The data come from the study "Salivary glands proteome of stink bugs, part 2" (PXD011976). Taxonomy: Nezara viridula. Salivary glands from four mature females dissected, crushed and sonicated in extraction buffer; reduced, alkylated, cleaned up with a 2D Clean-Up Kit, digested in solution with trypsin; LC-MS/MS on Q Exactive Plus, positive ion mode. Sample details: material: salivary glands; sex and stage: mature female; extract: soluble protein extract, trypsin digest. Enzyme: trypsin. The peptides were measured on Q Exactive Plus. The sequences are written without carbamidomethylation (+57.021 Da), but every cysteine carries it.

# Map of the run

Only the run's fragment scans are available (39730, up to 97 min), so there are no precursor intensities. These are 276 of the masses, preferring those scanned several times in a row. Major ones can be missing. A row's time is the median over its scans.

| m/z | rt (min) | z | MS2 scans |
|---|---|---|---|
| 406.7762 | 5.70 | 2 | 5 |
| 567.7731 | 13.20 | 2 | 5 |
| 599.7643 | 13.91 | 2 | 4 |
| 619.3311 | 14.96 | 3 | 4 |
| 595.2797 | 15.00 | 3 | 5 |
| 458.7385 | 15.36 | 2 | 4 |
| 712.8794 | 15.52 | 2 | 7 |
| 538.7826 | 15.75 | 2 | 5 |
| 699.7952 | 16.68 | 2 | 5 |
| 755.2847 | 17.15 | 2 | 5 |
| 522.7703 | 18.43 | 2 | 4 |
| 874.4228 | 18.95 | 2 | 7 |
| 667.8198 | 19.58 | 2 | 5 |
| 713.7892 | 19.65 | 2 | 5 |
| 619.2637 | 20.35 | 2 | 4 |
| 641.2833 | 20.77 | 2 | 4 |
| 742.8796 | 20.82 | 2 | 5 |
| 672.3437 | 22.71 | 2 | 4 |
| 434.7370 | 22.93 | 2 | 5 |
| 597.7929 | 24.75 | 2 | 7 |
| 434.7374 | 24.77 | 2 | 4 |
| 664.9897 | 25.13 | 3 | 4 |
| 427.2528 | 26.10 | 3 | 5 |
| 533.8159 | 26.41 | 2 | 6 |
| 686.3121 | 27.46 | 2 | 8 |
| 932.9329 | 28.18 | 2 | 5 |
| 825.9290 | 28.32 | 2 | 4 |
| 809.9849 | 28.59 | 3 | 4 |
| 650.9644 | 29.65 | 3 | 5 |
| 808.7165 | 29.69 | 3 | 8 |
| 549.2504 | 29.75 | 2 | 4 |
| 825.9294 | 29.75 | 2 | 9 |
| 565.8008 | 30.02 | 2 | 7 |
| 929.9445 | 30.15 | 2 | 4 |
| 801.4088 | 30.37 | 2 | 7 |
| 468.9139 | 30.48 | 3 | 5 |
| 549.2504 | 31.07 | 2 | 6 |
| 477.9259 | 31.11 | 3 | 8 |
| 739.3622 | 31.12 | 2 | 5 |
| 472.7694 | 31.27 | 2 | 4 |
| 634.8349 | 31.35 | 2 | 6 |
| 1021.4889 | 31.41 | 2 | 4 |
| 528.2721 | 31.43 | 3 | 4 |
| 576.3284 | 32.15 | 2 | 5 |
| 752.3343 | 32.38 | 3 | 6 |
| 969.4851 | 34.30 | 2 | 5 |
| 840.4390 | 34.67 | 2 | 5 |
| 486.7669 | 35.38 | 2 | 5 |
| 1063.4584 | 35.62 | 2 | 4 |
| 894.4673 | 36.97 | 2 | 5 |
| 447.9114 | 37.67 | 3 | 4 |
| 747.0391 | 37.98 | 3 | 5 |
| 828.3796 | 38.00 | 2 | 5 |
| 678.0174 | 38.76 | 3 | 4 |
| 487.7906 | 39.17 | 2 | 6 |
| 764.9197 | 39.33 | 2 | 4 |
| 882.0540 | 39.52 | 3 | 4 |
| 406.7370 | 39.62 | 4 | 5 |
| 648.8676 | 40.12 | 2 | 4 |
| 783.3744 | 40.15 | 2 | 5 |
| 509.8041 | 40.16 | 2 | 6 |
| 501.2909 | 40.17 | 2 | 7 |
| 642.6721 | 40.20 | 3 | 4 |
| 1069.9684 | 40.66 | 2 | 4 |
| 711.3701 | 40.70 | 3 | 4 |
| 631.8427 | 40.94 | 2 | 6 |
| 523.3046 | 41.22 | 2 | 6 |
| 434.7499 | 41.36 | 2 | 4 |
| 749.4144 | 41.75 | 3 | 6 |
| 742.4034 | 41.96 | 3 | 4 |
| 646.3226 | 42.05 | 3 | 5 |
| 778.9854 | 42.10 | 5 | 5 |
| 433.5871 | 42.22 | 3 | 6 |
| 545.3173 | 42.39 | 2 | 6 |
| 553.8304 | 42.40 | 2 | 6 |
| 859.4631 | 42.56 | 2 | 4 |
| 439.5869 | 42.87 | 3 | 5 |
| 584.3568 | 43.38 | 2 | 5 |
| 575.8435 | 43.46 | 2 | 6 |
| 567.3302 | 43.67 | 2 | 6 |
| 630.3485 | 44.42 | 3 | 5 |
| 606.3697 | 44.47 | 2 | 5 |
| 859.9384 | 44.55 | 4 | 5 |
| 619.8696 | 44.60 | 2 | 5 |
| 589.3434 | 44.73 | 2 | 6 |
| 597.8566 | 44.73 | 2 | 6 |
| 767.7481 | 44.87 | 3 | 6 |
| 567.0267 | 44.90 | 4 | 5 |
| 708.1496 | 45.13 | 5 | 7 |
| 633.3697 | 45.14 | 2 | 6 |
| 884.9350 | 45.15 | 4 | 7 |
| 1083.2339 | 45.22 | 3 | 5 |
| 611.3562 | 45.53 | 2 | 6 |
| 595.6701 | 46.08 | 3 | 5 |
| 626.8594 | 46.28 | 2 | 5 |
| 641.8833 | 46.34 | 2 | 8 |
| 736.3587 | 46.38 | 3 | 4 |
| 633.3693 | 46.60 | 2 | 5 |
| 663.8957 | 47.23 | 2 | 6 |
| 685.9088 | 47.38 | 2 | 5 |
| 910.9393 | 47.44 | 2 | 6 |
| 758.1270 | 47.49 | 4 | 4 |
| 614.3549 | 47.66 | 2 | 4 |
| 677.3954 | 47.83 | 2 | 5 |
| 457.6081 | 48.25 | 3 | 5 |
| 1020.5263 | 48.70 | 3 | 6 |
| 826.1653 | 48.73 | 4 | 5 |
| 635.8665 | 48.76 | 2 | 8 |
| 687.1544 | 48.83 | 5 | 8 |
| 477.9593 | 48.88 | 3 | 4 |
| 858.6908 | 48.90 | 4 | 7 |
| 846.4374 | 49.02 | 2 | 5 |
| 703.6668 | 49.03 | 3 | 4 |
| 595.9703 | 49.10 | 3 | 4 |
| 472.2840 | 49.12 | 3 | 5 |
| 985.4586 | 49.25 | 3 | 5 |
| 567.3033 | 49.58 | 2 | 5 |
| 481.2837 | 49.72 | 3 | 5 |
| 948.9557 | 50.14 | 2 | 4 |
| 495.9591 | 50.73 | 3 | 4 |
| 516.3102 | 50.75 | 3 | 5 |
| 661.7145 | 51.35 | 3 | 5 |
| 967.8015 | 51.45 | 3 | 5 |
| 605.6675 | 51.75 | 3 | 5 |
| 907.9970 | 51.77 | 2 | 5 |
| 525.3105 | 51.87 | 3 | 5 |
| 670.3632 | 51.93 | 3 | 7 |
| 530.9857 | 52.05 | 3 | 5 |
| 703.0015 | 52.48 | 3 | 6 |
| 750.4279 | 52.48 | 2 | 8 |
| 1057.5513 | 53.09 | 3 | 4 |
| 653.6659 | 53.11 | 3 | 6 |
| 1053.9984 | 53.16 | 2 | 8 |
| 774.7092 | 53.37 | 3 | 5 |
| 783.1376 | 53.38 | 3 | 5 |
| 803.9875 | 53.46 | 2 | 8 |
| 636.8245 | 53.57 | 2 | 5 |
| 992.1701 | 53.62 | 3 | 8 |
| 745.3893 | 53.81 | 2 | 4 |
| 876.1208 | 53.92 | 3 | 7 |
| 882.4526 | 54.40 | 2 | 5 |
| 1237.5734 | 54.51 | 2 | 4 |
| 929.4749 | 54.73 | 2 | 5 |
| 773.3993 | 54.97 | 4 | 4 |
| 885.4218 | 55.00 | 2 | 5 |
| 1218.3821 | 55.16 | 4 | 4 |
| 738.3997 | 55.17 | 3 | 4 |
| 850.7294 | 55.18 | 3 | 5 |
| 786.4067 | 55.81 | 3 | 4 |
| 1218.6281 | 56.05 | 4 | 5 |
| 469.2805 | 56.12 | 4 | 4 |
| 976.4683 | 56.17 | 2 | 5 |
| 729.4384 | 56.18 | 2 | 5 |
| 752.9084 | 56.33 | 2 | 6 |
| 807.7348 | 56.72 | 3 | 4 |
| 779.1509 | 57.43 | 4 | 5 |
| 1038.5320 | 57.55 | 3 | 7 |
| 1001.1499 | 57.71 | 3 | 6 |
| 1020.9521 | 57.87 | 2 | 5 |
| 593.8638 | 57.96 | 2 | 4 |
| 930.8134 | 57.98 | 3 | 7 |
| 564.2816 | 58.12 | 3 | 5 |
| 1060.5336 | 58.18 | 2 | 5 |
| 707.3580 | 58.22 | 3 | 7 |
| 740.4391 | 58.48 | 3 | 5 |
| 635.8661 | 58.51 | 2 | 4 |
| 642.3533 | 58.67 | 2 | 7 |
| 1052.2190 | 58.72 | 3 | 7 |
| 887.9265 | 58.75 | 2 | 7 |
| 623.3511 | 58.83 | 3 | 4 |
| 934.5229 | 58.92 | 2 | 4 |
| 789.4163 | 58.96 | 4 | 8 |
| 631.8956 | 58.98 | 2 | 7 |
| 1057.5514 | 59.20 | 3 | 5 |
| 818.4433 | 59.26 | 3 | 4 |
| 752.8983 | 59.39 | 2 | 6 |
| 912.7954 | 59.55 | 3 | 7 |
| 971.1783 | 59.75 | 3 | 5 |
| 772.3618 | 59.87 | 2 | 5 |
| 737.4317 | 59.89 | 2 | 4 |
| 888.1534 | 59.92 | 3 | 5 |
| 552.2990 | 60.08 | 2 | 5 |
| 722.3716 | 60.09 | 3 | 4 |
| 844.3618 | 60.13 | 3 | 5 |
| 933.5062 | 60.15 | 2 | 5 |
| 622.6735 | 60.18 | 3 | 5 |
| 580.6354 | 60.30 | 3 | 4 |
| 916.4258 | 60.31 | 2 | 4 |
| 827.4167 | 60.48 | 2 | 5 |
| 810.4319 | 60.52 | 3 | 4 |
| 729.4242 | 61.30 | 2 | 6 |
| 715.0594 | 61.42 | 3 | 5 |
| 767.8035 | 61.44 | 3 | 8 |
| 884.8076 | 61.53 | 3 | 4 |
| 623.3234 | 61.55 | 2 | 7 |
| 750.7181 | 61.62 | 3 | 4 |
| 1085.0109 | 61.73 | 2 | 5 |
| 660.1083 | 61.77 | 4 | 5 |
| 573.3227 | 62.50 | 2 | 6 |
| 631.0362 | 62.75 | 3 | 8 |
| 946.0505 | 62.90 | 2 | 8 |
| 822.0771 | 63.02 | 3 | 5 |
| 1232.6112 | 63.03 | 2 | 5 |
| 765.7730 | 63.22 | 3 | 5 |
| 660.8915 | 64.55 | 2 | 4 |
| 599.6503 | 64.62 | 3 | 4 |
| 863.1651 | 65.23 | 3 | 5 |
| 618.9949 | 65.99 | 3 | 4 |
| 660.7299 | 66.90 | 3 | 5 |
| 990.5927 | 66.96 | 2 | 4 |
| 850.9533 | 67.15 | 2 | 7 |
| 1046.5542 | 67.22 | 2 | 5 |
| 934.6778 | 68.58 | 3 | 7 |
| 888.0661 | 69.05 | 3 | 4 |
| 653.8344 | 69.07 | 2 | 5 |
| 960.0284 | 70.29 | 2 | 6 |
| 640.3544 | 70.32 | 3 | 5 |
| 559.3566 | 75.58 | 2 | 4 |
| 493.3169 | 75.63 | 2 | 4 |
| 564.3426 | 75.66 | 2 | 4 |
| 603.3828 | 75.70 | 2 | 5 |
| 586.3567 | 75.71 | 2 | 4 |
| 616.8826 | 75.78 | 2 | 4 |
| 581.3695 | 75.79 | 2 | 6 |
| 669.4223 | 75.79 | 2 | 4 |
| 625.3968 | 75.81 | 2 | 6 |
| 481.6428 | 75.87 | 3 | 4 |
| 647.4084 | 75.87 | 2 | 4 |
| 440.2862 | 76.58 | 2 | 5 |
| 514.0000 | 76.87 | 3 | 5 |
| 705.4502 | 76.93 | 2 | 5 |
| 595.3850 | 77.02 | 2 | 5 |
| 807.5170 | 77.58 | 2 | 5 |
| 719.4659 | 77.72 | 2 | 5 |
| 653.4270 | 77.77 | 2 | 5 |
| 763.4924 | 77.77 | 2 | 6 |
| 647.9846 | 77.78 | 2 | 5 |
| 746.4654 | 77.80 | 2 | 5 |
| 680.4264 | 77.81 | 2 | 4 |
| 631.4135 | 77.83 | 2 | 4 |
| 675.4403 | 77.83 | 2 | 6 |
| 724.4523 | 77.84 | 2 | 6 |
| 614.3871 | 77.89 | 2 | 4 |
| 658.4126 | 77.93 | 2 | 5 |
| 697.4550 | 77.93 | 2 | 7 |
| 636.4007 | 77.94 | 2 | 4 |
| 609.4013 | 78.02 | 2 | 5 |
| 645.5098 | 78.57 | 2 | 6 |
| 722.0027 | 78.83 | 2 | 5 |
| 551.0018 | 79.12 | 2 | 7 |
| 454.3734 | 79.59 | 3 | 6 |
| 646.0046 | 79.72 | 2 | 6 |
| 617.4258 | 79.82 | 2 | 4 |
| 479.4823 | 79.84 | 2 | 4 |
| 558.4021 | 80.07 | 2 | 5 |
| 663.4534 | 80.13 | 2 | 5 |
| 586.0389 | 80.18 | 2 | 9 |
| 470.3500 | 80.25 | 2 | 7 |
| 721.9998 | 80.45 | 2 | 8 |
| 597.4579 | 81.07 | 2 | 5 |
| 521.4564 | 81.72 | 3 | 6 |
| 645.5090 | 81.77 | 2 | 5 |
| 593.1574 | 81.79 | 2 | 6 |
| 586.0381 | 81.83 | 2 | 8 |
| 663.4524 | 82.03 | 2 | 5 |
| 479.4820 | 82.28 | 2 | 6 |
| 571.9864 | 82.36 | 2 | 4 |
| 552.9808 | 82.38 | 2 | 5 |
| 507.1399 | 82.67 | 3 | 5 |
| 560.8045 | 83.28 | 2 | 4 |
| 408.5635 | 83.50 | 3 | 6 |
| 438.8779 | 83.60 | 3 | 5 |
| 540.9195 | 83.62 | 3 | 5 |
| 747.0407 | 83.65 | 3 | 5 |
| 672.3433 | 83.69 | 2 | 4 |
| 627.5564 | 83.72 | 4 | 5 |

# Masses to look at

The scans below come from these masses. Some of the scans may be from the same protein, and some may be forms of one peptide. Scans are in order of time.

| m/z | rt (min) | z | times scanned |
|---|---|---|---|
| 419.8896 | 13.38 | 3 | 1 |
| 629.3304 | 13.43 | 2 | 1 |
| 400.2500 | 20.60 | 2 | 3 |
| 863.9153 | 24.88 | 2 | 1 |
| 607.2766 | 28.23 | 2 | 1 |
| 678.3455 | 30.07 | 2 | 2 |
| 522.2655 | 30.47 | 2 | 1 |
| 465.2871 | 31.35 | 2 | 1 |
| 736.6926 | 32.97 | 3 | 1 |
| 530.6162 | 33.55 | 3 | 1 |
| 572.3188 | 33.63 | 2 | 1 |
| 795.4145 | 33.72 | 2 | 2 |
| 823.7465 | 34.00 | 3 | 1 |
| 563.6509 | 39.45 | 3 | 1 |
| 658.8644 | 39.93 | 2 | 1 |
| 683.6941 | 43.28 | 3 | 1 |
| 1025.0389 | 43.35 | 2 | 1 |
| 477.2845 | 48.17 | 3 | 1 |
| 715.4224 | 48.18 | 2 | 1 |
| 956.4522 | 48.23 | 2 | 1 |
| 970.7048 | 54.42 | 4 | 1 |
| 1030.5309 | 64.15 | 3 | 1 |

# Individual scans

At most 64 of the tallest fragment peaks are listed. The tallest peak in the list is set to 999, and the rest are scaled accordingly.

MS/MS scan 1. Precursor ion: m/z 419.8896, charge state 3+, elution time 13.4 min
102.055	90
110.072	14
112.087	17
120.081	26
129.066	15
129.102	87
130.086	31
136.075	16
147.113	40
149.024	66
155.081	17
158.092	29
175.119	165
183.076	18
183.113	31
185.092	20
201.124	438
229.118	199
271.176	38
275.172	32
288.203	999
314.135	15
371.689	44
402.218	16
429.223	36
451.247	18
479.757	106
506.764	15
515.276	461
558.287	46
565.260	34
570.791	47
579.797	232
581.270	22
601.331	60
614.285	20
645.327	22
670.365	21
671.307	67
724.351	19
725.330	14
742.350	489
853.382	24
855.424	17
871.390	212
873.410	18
Leading candidate: VEAGGSRPTDLR 0.99
Protein: Aldehyde dehydrogenase domain-containing protein (NEZAVI_LOCUS10015, A0A9P0HFF3)
Marked peaks: 102.055 imm(E) | 112.087 imm(R-NH3) | 129.066 internal AG | 158.092 y1-NH3 | 175.119 y1 | 201.124 a2 | 229.118 b2 | 271.176 y2-NH3 | 288.203 y2 | 314.135 internal PTD | 451.247 y8²⁺ | 479.757 y9²⁺ | 506.764 y10-NH3²⁺ | 515.276 y10²⁺ | 570.791 y11-H2O²⁺ | 579.797 y11²⁺ | 601.331 y5 | 855.424 b9

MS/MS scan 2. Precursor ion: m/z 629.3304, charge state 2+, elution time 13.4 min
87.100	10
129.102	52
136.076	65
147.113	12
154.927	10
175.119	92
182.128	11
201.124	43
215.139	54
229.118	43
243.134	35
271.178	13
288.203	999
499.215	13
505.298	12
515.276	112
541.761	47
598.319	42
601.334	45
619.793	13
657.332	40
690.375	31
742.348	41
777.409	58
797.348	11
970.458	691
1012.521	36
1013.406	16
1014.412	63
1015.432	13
The same neutral mass as scan 1, at another charge and at about the same time. The peaks in common include scan 1's b2, y1, y2, y5 and y10²⁺.
Leading candidate: VEAGGSRPTDLR 0.90
Protein: Aldehyde dehydrogenase domain-containing protein (NEZAVI_LOCUS10015, A0A9P0HFF3)
Marked peaks: 175.119 y1 | 201.124 a2 | 229.118 b2 | 271.178 y2-NH3 | 288.203 y2 | 515.276 y10²⁺ | 601.334 y5 | 657.332 b7 | 970.458 b10 | 1012.521 y10-NH3

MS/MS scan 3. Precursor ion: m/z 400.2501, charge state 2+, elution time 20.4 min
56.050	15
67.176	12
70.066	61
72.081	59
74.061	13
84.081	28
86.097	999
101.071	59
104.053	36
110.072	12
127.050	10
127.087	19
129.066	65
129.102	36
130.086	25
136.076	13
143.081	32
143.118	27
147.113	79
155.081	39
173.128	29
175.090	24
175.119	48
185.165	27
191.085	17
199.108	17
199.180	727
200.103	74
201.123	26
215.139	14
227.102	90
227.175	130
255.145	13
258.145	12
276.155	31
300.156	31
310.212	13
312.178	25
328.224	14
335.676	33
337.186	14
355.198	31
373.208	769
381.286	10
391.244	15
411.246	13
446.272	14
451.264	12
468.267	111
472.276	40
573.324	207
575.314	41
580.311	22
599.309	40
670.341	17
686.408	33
Leading candidate: LITVPEK 0.99
Protein: Pyruvate kinase (NEZAVI_LOCUS10826, A0A9P0MR38)
Marked peaks: 70.066 imm(P) | 72.081 imm(V) | 74.061 imm(T) | 84.081 imm(K-NH3) | 86.097 imm(L/I) | 129.102 y1-H2O | 130.086 y1-NH3 | 147.113 y1 | 173.128 internal TV-CO | 199.108 internal PE-CO | 199.180 a2 | 201.123 internal TV | 215.139 internal IT | 227.102 internal PE | 227.175 b2 | 258.145 y2-H2O | 276.155 y2 | 310.212 b3-H2O | 328.224 b3 | 355.198 y3-H2O | 373.208 y3 | 391.244 precursor-H2O²⁺ | 472.276 y4 | 573.324 y5 | 686.408 y6

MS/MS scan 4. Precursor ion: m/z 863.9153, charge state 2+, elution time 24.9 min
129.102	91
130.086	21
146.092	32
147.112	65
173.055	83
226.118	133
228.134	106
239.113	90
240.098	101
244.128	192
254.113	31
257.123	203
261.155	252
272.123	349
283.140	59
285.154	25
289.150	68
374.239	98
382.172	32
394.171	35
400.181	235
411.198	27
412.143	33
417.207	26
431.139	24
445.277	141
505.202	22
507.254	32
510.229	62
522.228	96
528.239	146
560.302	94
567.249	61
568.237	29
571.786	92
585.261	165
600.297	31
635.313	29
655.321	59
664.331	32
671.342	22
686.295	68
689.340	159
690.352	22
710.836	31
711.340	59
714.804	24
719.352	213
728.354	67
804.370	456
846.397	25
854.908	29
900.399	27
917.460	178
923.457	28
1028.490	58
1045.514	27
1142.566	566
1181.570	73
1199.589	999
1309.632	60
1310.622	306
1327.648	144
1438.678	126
Leading candidate: DGVQQGPQIDEDALNK 0.99
Protein: Aldehyde dehydrogenase domain-containing protein (NEZAVI_LOCUS10015, A0A9P0HFF3)
Marked peaks: 129.102 y1-H2O | 130.086 y1-NH3 | 147.112 y1 | 173.055 b2 | 226.118 internal PQ | 228.134 internal VQ | 244.128 a3 | 254.113 b3-H2O | 257.123 internal QQ | 261.155 y2 | 272.123 b3 | 283.140 internal QGP | 285.154 internal GVQ | 374.239 y3 | 382.172 b4-H2O | 400.181 b4 | 411.198 internal QQGP | 431.139 internal DEDA | 445.277 y4 | 510.229 b5-H2O | 528.239 b5 | 560.302 y5 | 567.249 b6-H2O | 568.237 b6-NH3 | 571.786 y10²⁺ | 585.261 b6 | 600.297 y11²⁺ | 655.321 y12-H2O²⁺ | 664.331 y12²⁺ | 689.340 y6 | 719.352 y13-H2O²⁺ | 728.354 y13²⁺ | 804.370 y7 | 854.908 precursor-H2O²⁺ | 917.460 y8 | 923.457 b9 | 1028.490 y9-NH3 | 1045.514 y9 | 1142.566 y10 | 1181.570 y11-H2O | 1199.589 y11 | 1309.632 y12-H2O | 1310.622 y12-NH3 | 1327.648 y12 | 1438.678 y13-NH3

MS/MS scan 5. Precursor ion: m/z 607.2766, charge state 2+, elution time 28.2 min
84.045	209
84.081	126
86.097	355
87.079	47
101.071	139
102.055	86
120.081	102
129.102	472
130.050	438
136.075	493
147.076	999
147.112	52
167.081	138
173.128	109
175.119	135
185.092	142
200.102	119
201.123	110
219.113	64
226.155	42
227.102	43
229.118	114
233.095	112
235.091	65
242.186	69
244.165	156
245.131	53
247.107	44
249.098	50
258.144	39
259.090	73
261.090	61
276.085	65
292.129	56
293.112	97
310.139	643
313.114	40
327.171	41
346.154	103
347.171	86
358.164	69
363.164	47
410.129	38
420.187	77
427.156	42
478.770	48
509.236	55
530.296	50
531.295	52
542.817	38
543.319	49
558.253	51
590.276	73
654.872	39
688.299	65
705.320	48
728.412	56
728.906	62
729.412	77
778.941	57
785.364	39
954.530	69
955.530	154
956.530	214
Leading candidate: LDGNSAFAQYQ 0.99
Protein: Pyruvate kinase (NEZAVI_LOCUS10826, A0A9P0MR38)
Marked peaks: 84.045 imm(Q-NH3) | 86.097 imm(L/I) | 101.071 imm(Q) | 120.081 imm(F) | 130.050 y1-NH3 | 136.075 imm(Y) | 147.076 y1 | 200.102 internal AQ | 201.123 a2 | 219.113 internal AF | 229.118 b2 | 258.144 a3 | 292.129 y2-H2O | 293.112 y2-NH3 | 310.139 y2 | 347.171 internal FAQ | 363.164 internal AQY | 420.187 y3-H2O | 509.236 y4 | 558.253 b6 | 688.299 b7-NH3 | 705.320 b7

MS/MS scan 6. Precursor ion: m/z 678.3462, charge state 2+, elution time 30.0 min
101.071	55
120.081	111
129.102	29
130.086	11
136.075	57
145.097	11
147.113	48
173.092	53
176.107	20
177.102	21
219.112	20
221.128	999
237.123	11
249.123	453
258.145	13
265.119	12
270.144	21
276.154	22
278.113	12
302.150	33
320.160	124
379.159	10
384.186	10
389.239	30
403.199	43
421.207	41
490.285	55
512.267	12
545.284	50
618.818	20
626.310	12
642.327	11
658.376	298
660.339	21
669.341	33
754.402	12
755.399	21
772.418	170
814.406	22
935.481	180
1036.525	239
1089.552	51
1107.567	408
Leading candidate: TFATYNPATLEK 0.99
Protein: Aldehyde dehydrogenase domain-containing protein (NEZAVI_LOCUS10015, A0A9P0HFF3)
Marked peaks: 120.081 imm(F) | 129.102 y1-H2O | 130.086 y1-NH3 | 136.075 imm(Y) | 145.097 internal AT-CO | 147.113 y1 | 173.092 internal AT | 219.112 internal FA | 221.128 a2 | 237.123 internal TY-CO | 249.123 b2 | 258.145 y2-H2O | 265.119 internal TY | 270.144 internal PAT | 276.154 y2 | 278.113 internal YN | 302.150 b3-H2O | 320.160 b3 | 379.159 internal TYN | 384.186 internal NPAT | 389.239 y3 | 403.199 b4-H2O | 421.207 b4 | 490.285 y4 | 512.267 internal PATLE | 545.284 y10-H2O²⁺ | 618.818 y11-H2O²⁺ | 658.376 y6 | 669.341 precursor-H2O²⁺ | 754.402 y7-H2O | 772.418 y7 | 935.481 y8 | 1036.525 y9 | 1089.552 y10-H2O | 1107.567 y10

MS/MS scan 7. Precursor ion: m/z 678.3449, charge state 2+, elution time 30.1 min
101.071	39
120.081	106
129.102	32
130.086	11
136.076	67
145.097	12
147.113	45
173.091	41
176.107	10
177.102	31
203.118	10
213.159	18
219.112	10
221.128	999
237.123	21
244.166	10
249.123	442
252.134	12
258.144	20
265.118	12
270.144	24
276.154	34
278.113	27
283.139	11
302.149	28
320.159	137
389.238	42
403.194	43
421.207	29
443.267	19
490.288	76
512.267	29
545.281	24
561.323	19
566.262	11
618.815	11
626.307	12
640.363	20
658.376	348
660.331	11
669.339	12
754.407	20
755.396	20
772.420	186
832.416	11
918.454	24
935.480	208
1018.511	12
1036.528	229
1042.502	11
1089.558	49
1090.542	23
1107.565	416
The same precursor as scan 6 and at about the same time. The peaks in common include scan 6's y2, y3, y4, y6, y7, y8, y9 and y10.
Leading candidate: TFATYNPATLEK 0.99
Protein: Aldehyde dehydrogenase domain-containing protein (NEZAVI_LOCUS10015, A0A9P0HFF3)
Marked peaks: 120.081 imm(F) | 129.102 y1-H2O | 130.086 y1-NH3 | 136.076 imm(Y) | 145.097 internal AT-CO | 147.113 y1 | 173.091 internal AT | 219.112 internal FA | 221.128 a2 | 237.123 internal TY-CO | 249.123 b2 | 252.134 internal PAT-H2O | 258.144 y2-H2O | 265.118 internal TY | 270.144 internal PAT | 276.154 y2 | 278.113 internal YN | 283.139 internal NPA | 302.149 b3-H2O | 320.159 b3 | 389.238 y3 | 403.194 b4-H2O | 421.207 b4 | 490.288 y4 | 512.267 internal PATLE | 545.281 y10-H2O²⁺ | 561.323 y5 | 566.262 b5-H2O | 618.815 y11-H2O²⁺ | 640.363 y6-H2O | 658.376 y6 | 669.339 precursor-H2O²⁺ | 754.407 y7-H2O | 755.396 y7-NH3 | 772.420 y7 | 918.454 y8-NH3 | 935.480 y8 | 1018.511 y9-H2O | 1036.528 y9 | 1089.558 y10-H2O | 1090.542 y10-NH3 | 1107.565 y10

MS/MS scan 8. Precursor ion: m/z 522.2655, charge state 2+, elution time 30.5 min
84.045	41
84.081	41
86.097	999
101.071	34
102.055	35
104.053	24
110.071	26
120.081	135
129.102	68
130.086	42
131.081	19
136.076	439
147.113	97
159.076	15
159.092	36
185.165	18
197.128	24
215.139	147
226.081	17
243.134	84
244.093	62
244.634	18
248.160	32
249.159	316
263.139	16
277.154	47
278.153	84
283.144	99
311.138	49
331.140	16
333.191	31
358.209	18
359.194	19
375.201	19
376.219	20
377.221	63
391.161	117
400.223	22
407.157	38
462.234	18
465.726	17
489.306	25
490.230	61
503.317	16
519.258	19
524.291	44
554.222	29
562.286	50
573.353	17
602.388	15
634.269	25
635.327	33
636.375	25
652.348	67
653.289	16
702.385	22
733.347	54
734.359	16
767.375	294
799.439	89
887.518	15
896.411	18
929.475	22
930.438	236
Leading candidate: IYDQFVMK 0.99
Protein: Aldehyde dehydrogenase domain-containing protein (NEZAVI_LOCUS10015, A0A9P0HFF3)
Marked peaks: 84.045 imm(Q-NH3) | 84.081 imm(K-NH3) | 86.097 imm(L/I) | 101.071 imm(Q) | 104.053 imm(M) | 120.081 imm(F) | 129.102 y1-H2O | 130.086 y1-NH3 | 136.076 imm(Y) | 147.113 y1 | 244.093 internal DQ | 249.159 a2 | 277.154 b2 | 278.153 y2 | 375.201 internal QFV | 377.221 y3 | 391.161 internal DQF | 407.157 internal YDQ | 465.726 y7²⁺ | 490.230 internal DQFV | 524.291 y4 | 554.222 internal YDQF | 635.327 y5-NH3 | 652.348 y5 | 767.375 y6 | 930.438 y7
Another precursor seems to contribute: LEYFIQTK, 2+, precursor 521.29. Ions: 243.134 b2 | 248.160 y2 | 376.219 y3 | 489.306 y4 | 636.375 y5 | 799.439 y6

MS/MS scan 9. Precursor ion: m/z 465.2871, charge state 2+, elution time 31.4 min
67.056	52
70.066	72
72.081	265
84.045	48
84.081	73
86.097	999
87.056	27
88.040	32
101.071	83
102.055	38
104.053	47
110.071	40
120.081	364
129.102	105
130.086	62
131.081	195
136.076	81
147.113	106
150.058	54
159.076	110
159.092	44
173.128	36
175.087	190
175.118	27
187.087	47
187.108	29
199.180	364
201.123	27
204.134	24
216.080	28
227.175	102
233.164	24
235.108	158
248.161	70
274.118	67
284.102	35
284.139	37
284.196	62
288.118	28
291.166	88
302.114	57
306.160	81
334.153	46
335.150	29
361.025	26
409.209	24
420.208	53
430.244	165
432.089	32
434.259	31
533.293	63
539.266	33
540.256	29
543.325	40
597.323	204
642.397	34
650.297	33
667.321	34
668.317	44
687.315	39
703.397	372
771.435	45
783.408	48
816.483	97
Leading candidate: ILGLIESGK 0.99
Protein: Aldehyde dehydrogenase domain-containing protein (NEZAVI_LOCUS10015, A0A9P0HFF3)
Marked peaks: 84.045 imm(E-H2O) | 84.081 imm(K-NH3) | 86.097 imm(L/I) | 102.055 imm(E) | 129.102 y1-H2O | 130.086 y1-NH3 | 147.113 y1 | 187.108 y2-NH3 | 199.180 a2 | 204.134 y2 | 227.175 b2 | 284.196 b3 | 291.166 y3 | 420.208 y4 | 533.293 y5 | 703.397 y7 | 816.483 y8

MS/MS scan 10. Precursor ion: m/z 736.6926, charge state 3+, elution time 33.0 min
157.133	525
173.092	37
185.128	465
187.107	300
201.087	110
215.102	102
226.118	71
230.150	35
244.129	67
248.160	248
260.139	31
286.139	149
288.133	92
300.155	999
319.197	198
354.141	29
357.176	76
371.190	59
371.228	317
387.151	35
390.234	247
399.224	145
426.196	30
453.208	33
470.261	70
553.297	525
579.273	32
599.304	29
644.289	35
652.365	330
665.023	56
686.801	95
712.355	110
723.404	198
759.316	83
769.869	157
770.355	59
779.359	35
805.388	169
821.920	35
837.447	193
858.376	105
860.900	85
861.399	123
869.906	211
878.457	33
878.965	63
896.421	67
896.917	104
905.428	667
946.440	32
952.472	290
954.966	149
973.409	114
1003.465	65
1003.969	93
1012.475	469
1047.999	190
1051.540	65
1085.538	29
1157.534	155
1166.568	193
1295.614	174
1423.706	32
Leading candidate: LADVAEADKEDVDNAVYAATK 0.99
Protein: Aldehyde dehydrogenase domain-containing protein (NEZAVI_LOCUS10015, A0A9P0HFF3)
Marked peaks: 157.133 a2 | 173.092 internal AT | 185.128 b2 | 187.107 y4-NH3²⁺ | 201.087 internal AE | 215.102 internal DV | 230.150 y2-H2O | 244.129 internal DK | 248.160 y2 | 286.139 internal ADV | 300.155 b3 | 319.197 y3 | 357.176 internal ADVA | 371.190 internal VAEA | 371.228 a4 | 387.151 internal AEAD | 390.234 y4 | 399.224 b4 | 470.261 b5 | 553.297 y5 | 579.273 b11²⁺ | 599.304 b6 | 652.365 y6 | 712.355 y13²⁺ | 723.404 y7 | 769.869 y14²⁺ | 805.388 y15²⁺ | 837.447 y8 | 860.900 y16-H2O²⁺ | 861.399 y16-NH3²⁺ | 869.906 y16²⁺ | 896.917 y17-NH3²⁺ | 905.428 y17²⁺ | 946.440 y18-NH3²⁺ | 952.472 y9 | 954.966 y18²⁺ | 1003.465 y19-H2O²⁺ | 1003.969 y19-NH3²⁺ | 1012.475 y19²⁺ | 1047.999 y20²⁺ | 1051.540 y10 | 1157.534 b11 | 1166.568 y11 | 1295.614 y12 | 1423.706 y13

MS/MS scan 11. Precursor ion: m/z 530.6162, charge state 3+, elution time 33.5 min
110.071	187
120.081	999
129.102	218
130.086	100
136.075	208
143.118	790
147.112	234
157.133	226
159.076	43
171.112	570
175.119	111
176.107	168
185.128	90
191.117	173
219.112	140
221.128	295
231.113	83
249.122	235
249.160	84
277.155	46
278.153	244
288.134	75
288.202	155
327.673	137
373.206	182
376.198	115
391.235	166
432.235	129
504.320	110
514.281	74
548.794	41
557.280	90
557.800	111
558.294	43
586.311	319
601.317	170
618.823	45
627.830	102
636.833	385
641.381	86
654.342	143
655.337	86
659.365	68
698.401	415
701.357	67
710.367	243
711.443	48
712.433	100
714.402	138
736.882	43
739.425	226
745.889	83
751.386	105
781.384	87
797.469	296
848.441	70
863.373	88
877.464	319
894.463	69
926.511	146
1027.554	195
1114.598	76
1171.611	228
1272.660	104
Leading candidate: VAFTGSTEVGHIIMK 0.99
Protein: Aldehyde dehydrogenase domain-containing protein (NEZAVI_LOCUS10015, A0A9P0HFF3)
Marked peaks: 110.071 imm(H) | 120.081 imm(F) | 129.102 y1-H2O | 130.086 y1-NH3 | 143.118 a2 | 147.112 y1 | 159.076 internal TG | 171.112 b2 | 191.117 internal AF-CO | 219.112 internal AF | 221.128 internal FT-CO | 231.113 internal FT-H2O | 249.122 internal FT | 278.153 y2 | 391.235 y3 | 504.320 y4 | 514.281 y9²⁺ | 548.794 y10-H2O²⁺ | 557.800 y10²⁺ | 586.311 y11²⁺ | 627.830 y12-H2O²⁺ | 636.833 y12²⁺ | 641.381 y5 | 698.401 y6 | 701.357 y13-H2O²⁺ | 710.367 y13²⁺ | 736.882 y14-H2O²⁺ | 745.889 y14²⁺ | 797.469 y7 | 926.511 y8 | 1027.554 y9 | 1114.598 y10 | 1171.611 y11 | 1272.660 y12
Another precursor seems to contribute: RFQPPLPPPPPMGR, 3+, precursor 529.63. Ions: 175.119 y1 | 432.235 b3 | 654.342 y6 | 739.425 b6 | 751.386 y7 | 848.441 y8

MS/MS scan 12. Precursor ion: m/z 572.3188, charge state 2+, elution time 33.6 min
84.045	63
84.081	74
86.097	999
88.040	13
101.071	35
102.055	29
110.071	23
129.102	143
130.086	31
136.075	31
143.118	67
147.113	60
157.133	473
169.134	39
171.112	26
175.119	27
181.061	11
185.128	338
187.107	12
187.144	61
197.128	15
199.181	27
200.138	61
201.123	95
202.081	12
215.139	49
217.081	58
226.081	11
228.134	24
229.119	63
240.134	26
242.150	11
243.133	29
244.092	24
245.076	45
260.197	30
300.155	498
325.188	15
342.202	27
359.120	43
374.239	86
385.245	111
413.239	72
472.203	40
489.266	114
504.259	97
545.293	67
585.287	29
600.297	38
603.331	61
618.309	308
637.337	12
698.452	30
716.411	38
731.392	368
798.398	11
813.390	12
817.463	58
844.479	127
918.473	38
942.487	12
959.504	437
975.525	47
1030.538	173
Leading candidate: LADLIEDNLK 0.99
Protein: Aldehyde dehydrogenase domain-containing protein (NEZAVI_LOCUS10015, A0A9P0HFF3)
Marked peaks: 84.045 imm(E-H2O) | 84.081 imm(K-NH3) | 86.097 imm(L/I) | 88.040 imm(D) | 102.055 imm(E) | 129.102 y1-H2O | 130.086 y1-NH3 | 147.113 y1 | 157.133 a2 | 185.128 b2 | 200.138 internal NL-CO | 201.123 internal DL-CO | 215.139 internal IE-CO | 217.081 internal ED-CO | 228.134 internal NL | 229.119 internal DL | 243.133 internal IE | 245.076 internal ED | 260.197 y2 | 300.155 b3 | 342.202 internal DLI | 359.120 internal EDN | 374.239 y3 | 385.245 a4 | 413.239 b4 | 472.203 internal IEDN | 489.266 y4 | 600.297 y5-H2O | 618.309 y5 | 731.392 y6 | 844.479 y7 | 959.504 y8 | 1030.538 y9

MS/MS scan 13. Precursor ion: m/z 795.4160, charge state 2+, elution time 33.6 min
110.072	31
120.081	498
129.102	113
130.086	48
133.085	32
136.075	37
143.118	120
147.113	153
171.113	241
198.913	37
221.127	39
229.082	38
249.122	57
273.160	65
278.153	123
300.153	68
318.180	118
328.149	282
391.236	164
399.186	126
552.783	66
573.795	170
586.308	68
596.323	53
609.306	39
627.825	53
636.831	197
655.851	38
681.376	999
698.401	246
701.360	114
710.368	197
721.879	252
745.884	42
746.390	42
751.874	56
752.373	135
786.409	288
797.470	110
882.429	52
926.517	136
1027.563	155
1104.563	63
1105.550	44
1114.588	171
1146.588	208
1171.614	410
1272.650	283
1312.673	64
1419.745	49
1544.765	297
Same neutral mass as scan 11, in a different charge state and at about the same time. Recurring here: that scan's y9, y10, y11, y11²⁺, y12, y12²⁺, y13²⁺ and y14²⁺.
Leading candidate: VAFTGSTEVGHIIMK 0.90
Protein: Aldehyde dehydrogenase domain-containing protein (NEZAVI_LOCUS10015, A0A9P0HFF3)
Marked peaks: 110.072 imm(H) | 120.081 imm(F) | 129.102 y1-H2O | 130.086 y1-NH3 | 143.118 a2 | 147.113 y1 | 171.113 b2 | 221.127 internal FT-CO | 249.122 internal FT | 278.153 y2 | 318.180 b3 | 391.236 y3 | 586.308 y11²⁺ | 627.825 y12-H2O²⁺ | 636.831 y12²⁺ | 681.376 y6-NH3 | 698.401 y6 | 701.360 y13-H2O²⁺ | 710.368 y13²⁺ | 745.884 y14²⁺ | 746.390 y14²⁺ M+1 | 786.409 precursor-H2O²⁺ | 797.470 y7 | 926.517 y8 | 1027.563 y9 | 1114.588 y10 | 1171.614 y11 | 1272.650 y12 | 1312.673 b13 | 1419.745 y13

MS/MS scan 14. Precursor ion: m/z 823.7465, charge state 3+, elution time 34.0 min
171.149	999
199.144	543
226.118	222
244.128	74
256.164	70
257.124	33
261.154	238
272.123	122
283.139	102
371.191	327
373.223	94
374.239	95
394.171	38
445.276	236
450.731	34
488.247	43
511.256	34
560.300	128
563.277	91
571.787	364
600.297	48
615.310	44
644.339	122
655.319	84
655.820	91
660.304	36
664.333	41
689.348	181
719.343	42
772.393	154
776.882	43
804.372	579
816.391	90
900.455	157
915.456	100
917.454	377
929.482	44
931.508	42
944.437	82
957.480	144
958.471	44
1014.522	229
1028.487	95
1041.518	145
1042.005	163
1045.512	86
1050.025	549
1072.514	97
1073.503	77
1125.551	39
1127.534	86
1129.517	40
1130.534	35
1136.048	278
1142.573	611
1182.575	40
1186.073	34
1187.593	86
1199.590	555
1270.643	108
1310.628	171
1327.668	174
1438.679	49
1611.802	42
Compared with scan 4, the neutral mass is about 742.40 Da heavier. Shared peaks include that scan's y4, y5, y6, y7, y8, y9, y11 and y11²⁺. Moved by the same mass: scan 4's b2 to 915.456 (b9 here), b3 to 1014.522 (b10 here), b4 to 1142.573 (b11 here), b5 to 1270.643 (b12 here), b6 to 1327.668 (b13 here).
Leading candidate: VVGDPFKDGVQQGPQIDEDALNK 0.99
Protein: Aldehyde dehydrogenase domain-containing protein (NEZAVI_LOCUS10015, A0A9P0HFF3)
Marked peaks: 171.149 a2 | 199.144 b2 | 226.118 internal PQ | 244.128 y2-NH3 | 256.164 b3 | 257.124 internal QQ | 261.154 y2 | 272.123 internal VGD | 283.139 internal QGP | 371.191 b4 | 373.223 internal PFK | 374.239 y3 | 394.171 y7-NH3²⁺ | 445.276 y4 | 488.247 internal DPFK | 560.300 y5 | 563.277 b11-NH3²⁺ | 571.787 b11²⁺ | 600.297 y11²⁺ | 615.310 b6 | 644.339 internal PFKDGV | 655.319 b13-H2O²⁺ | 655.820 b13-NH3²⁺ | 664.333 b13²⁺ | 689.348 y6 | 719.343 y13-H2O²⁺ | 776.882 b15²⁺ | 804.372 y7 | 915.456 b9 | 917.454 y8 | 1014.522 b10 | 1028.487 y9-NH3 | 1041.518 y19-NH3²⁺ | 1045.512 y9 | 1050.025 y19²⁺ | 1125.551 b11-NH3 | 1127.534 y21-NH3²⁺ | 1136.048 y21²⁺ | 1142.573 b11 | 1182.575 y11-NH3 | 1199.590 y11 | 1270.643 b12 | 1310.628 b13-NH3 | 1327.668 b13 | 1438.679 y13-NH3 | 1611.802 y15

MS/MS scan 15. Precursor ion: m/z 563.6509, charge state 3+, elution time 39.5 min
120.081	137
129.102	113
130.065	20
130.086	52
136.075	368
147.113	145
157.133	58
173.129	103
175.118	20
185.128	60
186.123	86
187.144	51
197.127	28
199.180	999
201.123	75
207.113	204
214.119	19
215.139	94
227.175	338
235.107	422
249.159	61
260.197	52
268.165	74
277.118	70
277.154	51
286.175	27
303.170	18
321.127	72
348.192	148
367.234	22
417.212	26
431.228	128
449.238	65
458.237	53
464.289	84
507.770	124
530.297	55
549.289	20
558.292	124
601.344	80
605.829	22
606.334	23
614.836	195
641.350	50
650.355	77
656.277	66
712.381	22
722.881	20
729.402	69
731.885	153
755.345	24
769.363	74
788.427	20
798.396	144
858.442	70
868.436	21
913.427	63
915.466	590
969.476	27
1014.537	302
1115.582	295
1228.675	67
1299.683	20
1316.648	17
Leading candidate: IIYALTVGEQHGFIK 0.99
Protein: Pyruvate kinase (NEZAVI_LOCUS10826, A0A9P0MR38)
Marked peaks: 120.081 imm(F) | 129.102 y1-H2O | 130.086 y1-NH3 | 136.075 imm(Y) | 147.113 y1 | 157.133 internal AL-CO | 173.129 internal TV-CO | 185.128 internal AL | 187.144 internal LT-CO | 197.127 internal LT-H2O | 199.180 a2 | 201.123 internal TV | 207.113 internal YA-CO | 215.139 internal LT | 227.175 b2 | 235.107 internal YA | 249.159 internal IY-CO | 260.197 y2 | 268.165 internal ALT-H2O | 277.154 internal IY | 286.175 internal ALT | 348.192 internal IYA | 449.238 internal YALT | 458.237 y8²⁺ | 464.289 y4 | 507.770 y9²⁺ | 549.289 y10-H2O²⁺ | 558.292 y10²⁺ | 601.344 y5 | 605.829 y11-H2O²⁺ | 606.334 y11-H2O²⁺ M+1 | 614.836 y11²⁺ | 641.350 y12-H2O²⁺ | 650.355 y12²⁺ | 712.381 y6-NH3 | 722.881 y13-H2O²⁺ | 729.402 y6 | 731.885 y13²⁺ | 788.427 y14²⁺ | 858.442 y7 | 915.466 y8 | 1014.537 y9 | 1115.582 y10 | 1228.675 y11

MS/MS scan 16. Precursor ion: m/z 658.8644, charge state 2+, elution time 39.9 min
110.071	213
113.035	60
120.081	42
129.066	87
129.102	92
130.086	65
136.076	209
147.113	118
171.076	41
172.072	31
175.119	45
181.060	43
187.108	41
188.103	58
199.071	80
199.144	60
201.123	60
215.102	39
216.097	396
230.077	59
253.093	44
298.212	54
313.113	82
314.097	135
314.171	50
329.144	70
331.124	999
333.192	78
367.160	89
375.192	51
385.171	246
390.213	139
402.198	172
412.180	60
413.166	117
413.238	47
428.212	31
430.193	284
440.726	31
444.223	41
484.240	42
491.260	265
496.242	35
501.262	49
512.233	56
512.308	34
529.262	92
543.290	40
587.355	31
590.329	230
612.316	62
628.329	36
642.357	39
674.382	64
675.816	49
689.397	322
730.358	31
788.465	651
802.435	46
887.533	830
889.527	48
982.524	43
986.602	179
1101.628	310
Leading candidate: TNDVVVVVTGWK 0.99
Protein: Pyruvate kinase (NEZAVI_LOCUS10826, A0A9P0MR38)
Marked peaks: 129.102 y1-H2O | 130.086 y1-NH3 | 147.113 y1 | 187.108 internal DV-CO | 188.103 a2 | 199.071 b2-NH3 | 199.144 internal VV | 201.123 internal VT | 215.102 internal DV | 216.097 b2 | 230.077 internal ND | 298.212 internal VVV | 313.113 b3-H2O | 314.097 b3-NH3 | 314.171 internal DVV | 329.144 internal NDV | 331.124 b3 | 333.192 y2 | 390.213 y3 | 402.198 a4 | 412.180 b4-H2O | 413.166 b4-NH3 | 413.238 internal DVVV | 428.212 internal NDVV | 430.193 b4 | 444.223 internal VTGW | 491.260 y4 | 501.262 a5 | 512.233 b5-NH3 | 529.262 b5 | 590.329 y5 | 628.329 b6 | 689.397 y6 | 788.465 y7 | 887.533 y8 | 986.602 y9 | 1101.628 y10

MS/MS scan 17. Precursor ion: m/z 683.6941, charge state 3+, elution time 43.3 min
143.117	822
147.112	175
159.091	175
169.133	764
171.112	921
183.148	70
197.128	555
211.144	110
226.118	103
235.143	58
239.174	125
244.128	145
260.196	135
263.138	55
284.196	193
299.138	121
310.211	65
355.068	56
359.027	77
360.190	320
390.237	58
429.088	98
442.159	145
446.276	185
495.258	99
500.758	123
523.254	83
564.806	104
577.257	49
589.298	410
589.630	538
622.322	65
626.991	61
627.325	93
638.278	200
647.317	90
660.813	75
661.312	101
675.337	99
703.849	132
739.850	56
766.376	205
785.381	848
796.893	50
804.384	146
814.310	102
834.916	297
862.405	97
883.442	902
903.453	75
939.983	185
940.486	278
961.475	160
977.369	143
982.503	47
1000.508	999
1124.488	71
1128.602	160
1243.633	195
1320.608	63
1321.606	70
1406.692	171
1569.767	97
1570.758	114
Leading candidate: AVLPVYYDKPVENDWLK 0.99
Protein: Pyruvate kinase (NEZAVI_LOCUS10826, A0A9P0MR38)
Marked peaks: 143.117 a2 | 147.112 y1 | 159.091 imm(W) | 169.133 internal PV-CO | 171.112 b2 | 183.148 internal LP-CO | 197.128 internal PV | 211.144 internal LP | 235.143 internal VY-CO | 244.128 internal DK | 260.196 y2 | 263.138 internal VY | 284.196 b3 | 310.211 internal VLP | 360.190 internal PVY | 442.159 internal YYD | 446.276 y3 | 500.758 y8²⁺ | 523.254 internal PVYY | 564.806 y9²⁺ | 589.298 y14³⁺ | 589.630 y14³⁺ M+1 | 622.322 y10²⁺ | 626.991 y15³⁺ | 627.325 y15³⁺ M+1 | 638.278 internal PVYYD | 703.849 y11²⁺ | 766.376 internal PVYYDK | 785.381 y12²⁺ | 804.384 y6 | 834.916 y13²⁺ | 883.442 y14²⁺ | 903.453 y7 | 939.983 y15²⁺ | 940.486 y15²⁺ M+1 | 982.503 y8-H2O | 1000.508 y8 | 1128.602 y9 | 1243.633 y10 | 1406.692 y11 | 1569.767 y12 | 1570.758 y12 M+1

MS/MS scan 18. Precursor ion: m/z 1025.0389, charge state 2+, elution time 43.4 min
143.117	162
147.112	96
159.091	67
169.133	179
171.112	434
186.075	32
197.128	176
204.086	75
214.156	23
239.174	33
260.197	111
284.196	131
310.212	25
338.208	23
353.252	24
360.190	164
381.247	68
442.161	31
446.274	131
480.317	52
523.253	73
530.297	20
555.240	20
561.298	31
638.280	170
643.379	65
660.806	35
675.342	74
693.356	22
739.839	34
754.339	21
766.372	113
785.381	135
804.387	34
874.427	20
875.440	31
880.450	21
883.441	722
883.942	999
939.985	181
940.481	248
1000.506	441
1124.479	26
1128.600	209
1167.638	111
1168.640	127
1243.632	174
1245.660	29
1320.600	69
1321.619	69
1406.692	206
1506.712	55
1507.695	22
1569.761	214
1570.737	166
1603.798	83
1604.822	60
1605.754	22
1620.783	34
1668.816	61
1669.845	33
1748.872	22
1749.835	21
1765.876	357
The same neutral mass as scan 17, at another charge and at about the same time. The peaks in common include scan 17's y8, y9, y10, y11, y12, y12²⁺, y14²⁺ and y15²⁺.
Leading candidate: AVLPVYYDKPVENDWLK 0.99
Protein: Pyruvate kinase (NEZAVI_LOCUS10826, A0A9P0MR38)
Marked peaks: 143.117 a2 | 147.112 y1 | 159.091 imm(W) | 169.133 internal PV-CO | 171.112 b2 | 197.128 internal PV | 260.197 y2 | 284.196 b3 | 310.212 internal VLP | 353.252 a4 | 360.190 internal PVY | 381.247 b4 | 442.161 internal YYD | 446.274 y3 | 480.317 b5 | 523.253 internal PVYY | 555.240 internal PVEND | 561.298 y4 | 638.280 internal PVYYD | 643.379 b6 | 675.342 y5 | 766.372 internal PVYYDK | 785.381 y12²⁺ | 804.387 y6 | 874.427 y14-H2O²⁺ | 883.441 y14²⁺ | 883.942 y14²⁺ M+1 | 939.985 y15²⁺ | 940.481 y15²⁺ M+1 | 1000.506 y8 | 1128.600 y9 | 1243.632 y10 | 1406.692 y11 | 1569.761 y12 | 1603.798 b14 | 1668.816 y13 | 1765.876 y14

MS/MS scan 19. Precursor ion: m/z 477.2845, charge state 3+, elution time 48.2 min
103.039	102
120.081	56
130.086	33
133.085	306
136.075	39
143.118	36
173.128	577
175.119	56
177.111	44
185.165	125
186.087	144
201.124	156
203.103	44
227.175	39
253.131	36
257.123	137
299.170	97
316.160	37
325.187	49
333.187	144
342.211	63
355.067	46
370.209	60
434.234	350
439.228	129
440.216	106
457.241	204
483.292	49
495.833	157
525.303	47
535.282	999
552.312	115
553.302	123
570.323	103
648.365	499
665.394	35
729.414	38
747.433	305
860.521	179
Leading candidate: SLANAIIVITTTGR 0.99
Protein: Pyruvate kinase (NEZAVI_LOCUS10826, A0A9P0MR38)
Marked peaks: 173.128 a2 | 175.119 y1 | 186.087 internal AN | 201.124 b2 | 203.103 internal TT | 227.175 internal II | 257.123 internal ANA | 299.170 internal LAN | 316.160 y3-NH3 | 333.187 y3 | 370.209 internal LANA | 434.234 y4 | 439.228 b5-H2O | 440.216 b5-NH3 | 457.241 b5 | 535.282 y5 | 552.312 b6-H2O | 553.302 b6-NH3 | 570.323 b6 | 648.365 y6 | 665.394 b7-H2O | 729.414 y7-H2O | 747.433 y7 | 860.521 y8

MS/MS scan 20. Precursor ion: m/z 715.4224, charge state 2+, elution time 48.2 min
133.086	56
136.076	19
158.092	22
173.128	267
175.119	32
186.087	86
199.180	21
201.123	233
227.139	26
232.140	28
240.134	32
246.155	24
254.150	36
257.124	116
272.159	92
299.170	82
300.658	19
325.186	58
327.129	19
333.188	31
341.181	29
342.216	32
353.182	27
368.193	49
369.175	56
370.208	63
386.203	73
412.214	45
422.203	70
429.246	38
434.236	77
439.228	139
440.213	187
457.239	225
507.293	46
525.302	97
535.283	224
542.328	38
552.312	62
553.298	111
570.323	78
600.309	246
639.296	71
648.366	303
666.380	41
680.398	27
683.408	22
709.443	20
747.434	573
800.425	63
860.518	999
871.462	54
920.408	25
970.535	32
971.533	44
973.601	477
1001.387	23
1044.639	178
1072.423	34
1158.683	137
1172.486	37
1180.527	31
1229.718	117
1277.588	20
Same neutral mass as scan 19, in a different charge state and at about the same time. The peaks in common include scan 19's b6, y1, y3, y4, y5, y6, y7 and y8.
Leading candidate: SLANAIIVITTTGR 0.99
Protein: Pyruvate kinase (NEZAVI_LOCUS10826, A0A9P0MR38)
Marked peaks: 158.092 y1-NH3 | 173.128 a2 | 175.119 y1 | 186.087 internal AN | 201.123 b2 | 232.140 y2 | 254.150 b3-H2O | 257.124 internal ANA | 272.159 b3 | 299.170 internal LAN | 333.188 y3 | 368.193 b4-H2O | 369.175 b4-NH3 | 370.208 internal LANA | 386.203 b4 | 429.246 a5 | 434.236 y4 | 439.228 b5-H2O | 440.213 b5-NH3 | 457.239 b5 | 535.283 y5 | 542.328 a6 | 552.312 b6-H2O | 553.298 b6-NH3 | 570.323 b6 | 648.366 y6 | 666.380 b7-NH3 | 683.408 b7 | 747.434 y7 | 860.518 y8 | 973.601 y9 | 1044.639 y10 | 1158.683 y11 | 1229.718 y12
Another precursor seems to contribute: AGAPDDEMVDAVVASIPQEAR, 3+, precursor 714.34. Ions: 246.155 y2 | 600.309 y5 | 800.425 y7 | 871.462 y8 | 970.535 y9 | 1001.387 b10 | 1072.423 b11

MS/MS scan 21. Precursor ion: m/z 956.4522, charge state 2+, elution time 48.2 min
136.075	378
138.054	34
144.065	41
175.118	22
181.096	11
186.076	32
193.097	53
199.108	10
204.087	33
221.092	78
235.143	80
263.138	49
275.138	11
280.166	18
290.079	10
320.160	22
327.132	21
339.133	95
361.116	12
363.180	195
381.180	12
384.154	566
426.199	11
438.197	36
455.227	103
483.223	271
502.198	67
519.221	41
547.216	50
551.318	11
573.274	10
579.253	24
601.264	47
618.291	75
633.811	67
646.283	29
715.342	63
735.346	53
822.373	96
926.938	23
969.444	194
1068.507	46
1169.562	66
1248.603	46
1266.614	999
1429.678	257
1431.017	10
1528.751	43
Leading candidate: GYYVYPTVFSGVTDGMR 0.99
Protein: Aldehyde dehydrogenase domain-containing protein (NEZAVI_LOCUS10015, A0A9P0HFF3)
Marked peaks: 136.075 imm(Y) | 175.118 y1 | 181.096 internal PT-H2O | 193.097 a2 | 199.108 internal PT | 221.092 b2 | 235.143 internal YV-CO | 263.138 internal YV | 327.132 internal YY | 363.180 y3 | 384.154 b3 | 426.199 internal YYV | 455.227 a4 | 483.223 b4 | 579.253 y5 | 618.291 a5 | 633.811 y12²⁺ | 646.283 b5 | 715.342 y13²⁺ | 735.346 y7 | 822.373 y8 | 969.444 y9 | 1068.507 y10 | 1169.562 y11 | 1248.603 y12-H2O | 1266.614 y12 | 1429.678 y13 | 1528.751 y14

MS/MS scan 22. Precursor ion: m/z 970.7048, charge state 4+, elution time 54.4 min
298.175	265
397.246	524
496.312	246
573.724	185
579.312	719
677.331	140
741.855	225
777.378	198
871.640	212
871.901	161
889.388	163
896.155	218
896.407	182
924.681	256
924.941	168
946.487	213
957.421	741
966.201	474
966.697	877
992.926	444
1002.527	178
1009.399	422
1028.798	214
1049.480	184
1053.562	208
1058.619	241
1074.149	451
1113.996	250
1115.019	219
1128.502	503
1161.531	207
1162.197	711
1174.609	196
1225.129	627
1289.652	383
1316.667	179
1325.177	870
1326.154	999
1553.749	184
Leading candidate: SPLVVYHDVDIDEAVEIAHNAIFANHGQNCCAGSR picked at isotope +1 0.90
Protein: Aldehyde dehydrogenase domain-containing protein (NEZAVI_LOCUS10015, A0A9P0HFF3)
Marked peaks: 298.175 b3 | 397.246 b4 | 496.312 b5 | 573.724 y10²⁺ | 677.331 b12²⁺ | 741.855 b13²⁺ | 777.378 b14²⁺ | 957.421 y17²⁺ | 966.201 precursor-NH3⁴⁺ | 992.926 y18²⁺ | 1009.399 y9 | 1049.480 y19²⁺ | 1074.149 y29³⁺ | 1113.996 y20²⁺ | 1128.502 y30³⁺ | 1161.531 y31³⁺ | 1553.749 b14

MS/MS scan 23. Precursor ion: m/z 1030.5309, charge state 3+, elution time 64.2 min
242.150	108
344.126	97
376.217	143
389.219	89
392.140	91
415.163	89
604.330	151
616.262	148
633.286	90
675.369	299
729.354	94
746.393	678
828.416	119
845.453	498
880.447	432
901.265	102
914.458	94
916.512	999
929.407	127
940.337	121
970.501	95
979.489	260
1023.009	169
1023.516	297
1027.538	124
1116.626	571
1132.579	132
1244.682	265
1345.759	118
Leading candidate: QLFEDLVSLSPTPMDATQSIAVAAVEASAK 0.99
Protein: Pyruvate kinase (NEZAVI_LOCUS10826, A0A9P0MR38)
Marked peaks: 242.150 b2 | 344.126 internal PMD | 376.217 y4 | 389.219 b3 | 415.163 internal PMDA | 604.330 y6 | 616.262 b5-NH3 | 633.286 b5 | 675.369 y7 | 729.354 b6-NH3 | 746.393 y8 | 828.416 b7-NH3 | 845.453 b7 | 880.447 y18²⁺ | 914.458 b8-H2O | 916.512 y10 | 970.501 y20-H2O²⁺ | 979.489 y20²⁺ | 1023.009 y21²⁺ | 1023.516 y21²⁺ M+1 | 1027.538 b9-H2O | 1116.626 y12 | 1132.579 b10 | 1244.682 y13 | 1345.759 y14

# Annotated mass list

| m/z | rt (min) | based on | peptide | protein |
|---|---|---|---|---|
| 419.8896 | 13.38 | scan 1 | VEAGGSRPTDLR | Aldehyde dehydrogenase domain-containing protein (A0A9P0HFF3) |
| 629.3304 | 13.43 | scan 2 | VEAGGSRPTDLR | Aldehyde dehydrogenase domain-containing protein (A0A9P0HFF3) |
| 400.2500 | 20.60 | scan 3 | LITVPEK | Pyruvate kinase (A0A9P0MR38) |
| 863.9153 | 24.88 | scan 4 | DGVQQGPQIDEDALNK | Aldehyde dehydrogenase domain-containing protein (A0A9P0HFF3) |
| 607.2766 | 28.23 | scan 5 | LDGNSAFAQYQ | Pyruvate kinase (A0A9P0MR38) |
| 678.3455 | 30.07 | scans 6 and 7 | TFATYNPATLEK | Aldehyde dehydrogenase domain-containing protein (A0A9P0HFF3) |
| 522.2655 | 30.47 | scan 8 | IYDQFVMK | Aldehyde dehydrogenase domain-containing protein (A0A9P0HFF3) |
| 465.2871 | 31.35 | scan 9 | ILGLIESGK | Aldehyde dehydrogenase domain-containing protein (A0A9P0HFF3) |
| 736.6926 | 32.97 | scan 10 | LADVAEADKEDVDNAVYAATK | Aldehyde dehydrogenase domain-containing protein (A0A9P0HFF3) |
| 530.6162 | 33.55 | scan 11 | VAFTGSTEVGHIIMK | Aldehyde dehydrogenase domain-containing protein (A0A9P0HFF3) |
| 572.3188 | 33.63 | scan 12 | LADLIEDNLK | Aldehyde dehydrogenase domain-containing protein (A0A9P0HFF3) |
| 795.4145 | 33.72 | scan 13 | VAFTGSTEVGHIIMK | Aldehyde dehydrogenase domain-containing protein (A0A9P0HFF3) |
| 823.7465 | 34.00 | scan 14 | VVGDPFKDGVQQGPQIDEDALNK | Aldehyde dehydrogenase domain-containing protein (A0A9P0HFF3) |
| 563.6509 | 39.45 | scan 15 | IIYALTVGEQHGFIK | Pyruvate kinase (A0A9P0MR38) |
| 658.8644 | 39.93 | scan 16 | TNDVVVVVTGWK | Pyruvate kinase (A0A9P0MR38) |
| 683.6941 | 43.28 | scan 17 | AVLPVYYDKPVENDWLK | Pyruvate kinase (A0A9P0MR38) |
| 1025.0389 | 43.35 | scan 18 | AVLPVYYDKPVENDWLK | Pyruvate kinase (A0A9P0MR38) |
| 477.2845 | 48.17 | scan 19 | SLANAIIVITTTGR | Pyruvate kinase (A0A9P0MR38) |
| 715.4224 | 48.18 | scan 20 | SLANAIIVITTTGR | Pyruvate kinase (A0A9P0MR38) |
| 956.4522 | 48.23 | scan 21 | GYYVYPTVFSGVTDGMR | Aldehyde dehydrogenase domain-containing protein (A0A9P0HFF3) |
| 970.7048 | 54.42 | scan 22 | SPLVVYHDVDIDEAVEIAHNAIFANHGQNCCAGSR picked at isotope +1 | Aldehyde dehydrogenase domain-containing protein (A0A9P0HFF3) |
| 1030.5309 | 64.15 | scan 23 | QLFEDLVSLSPTPMDATQSIAVAAVEASAK | Pyruvate kinase (A0A9P0MR38) |

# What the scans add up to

- Scans 1, 2, 4, 6, 7, 8, 9, 10, 11, 12, 13, 14, 21 and 22: 11 peptides of Aldehyde dehydrogenase domain-containing protein (NEZAVI_LOCUS10015, A0A9P0HFF3). These scans cover residues 25-57, 80-89, 229-243, 261-295, 302-309, 318-349 and 355-383 of its 489 residues.
- Scans 3, 5, 15, 16, 17, 18, 19, 20 and 23: 7 peptides of Pyruvate kinase (NEZAVI_LOCUS10826, A0A9P0MR38). These scans cover residues 400-443, 475-491, 497-523 and 534-551 of its 551 residues.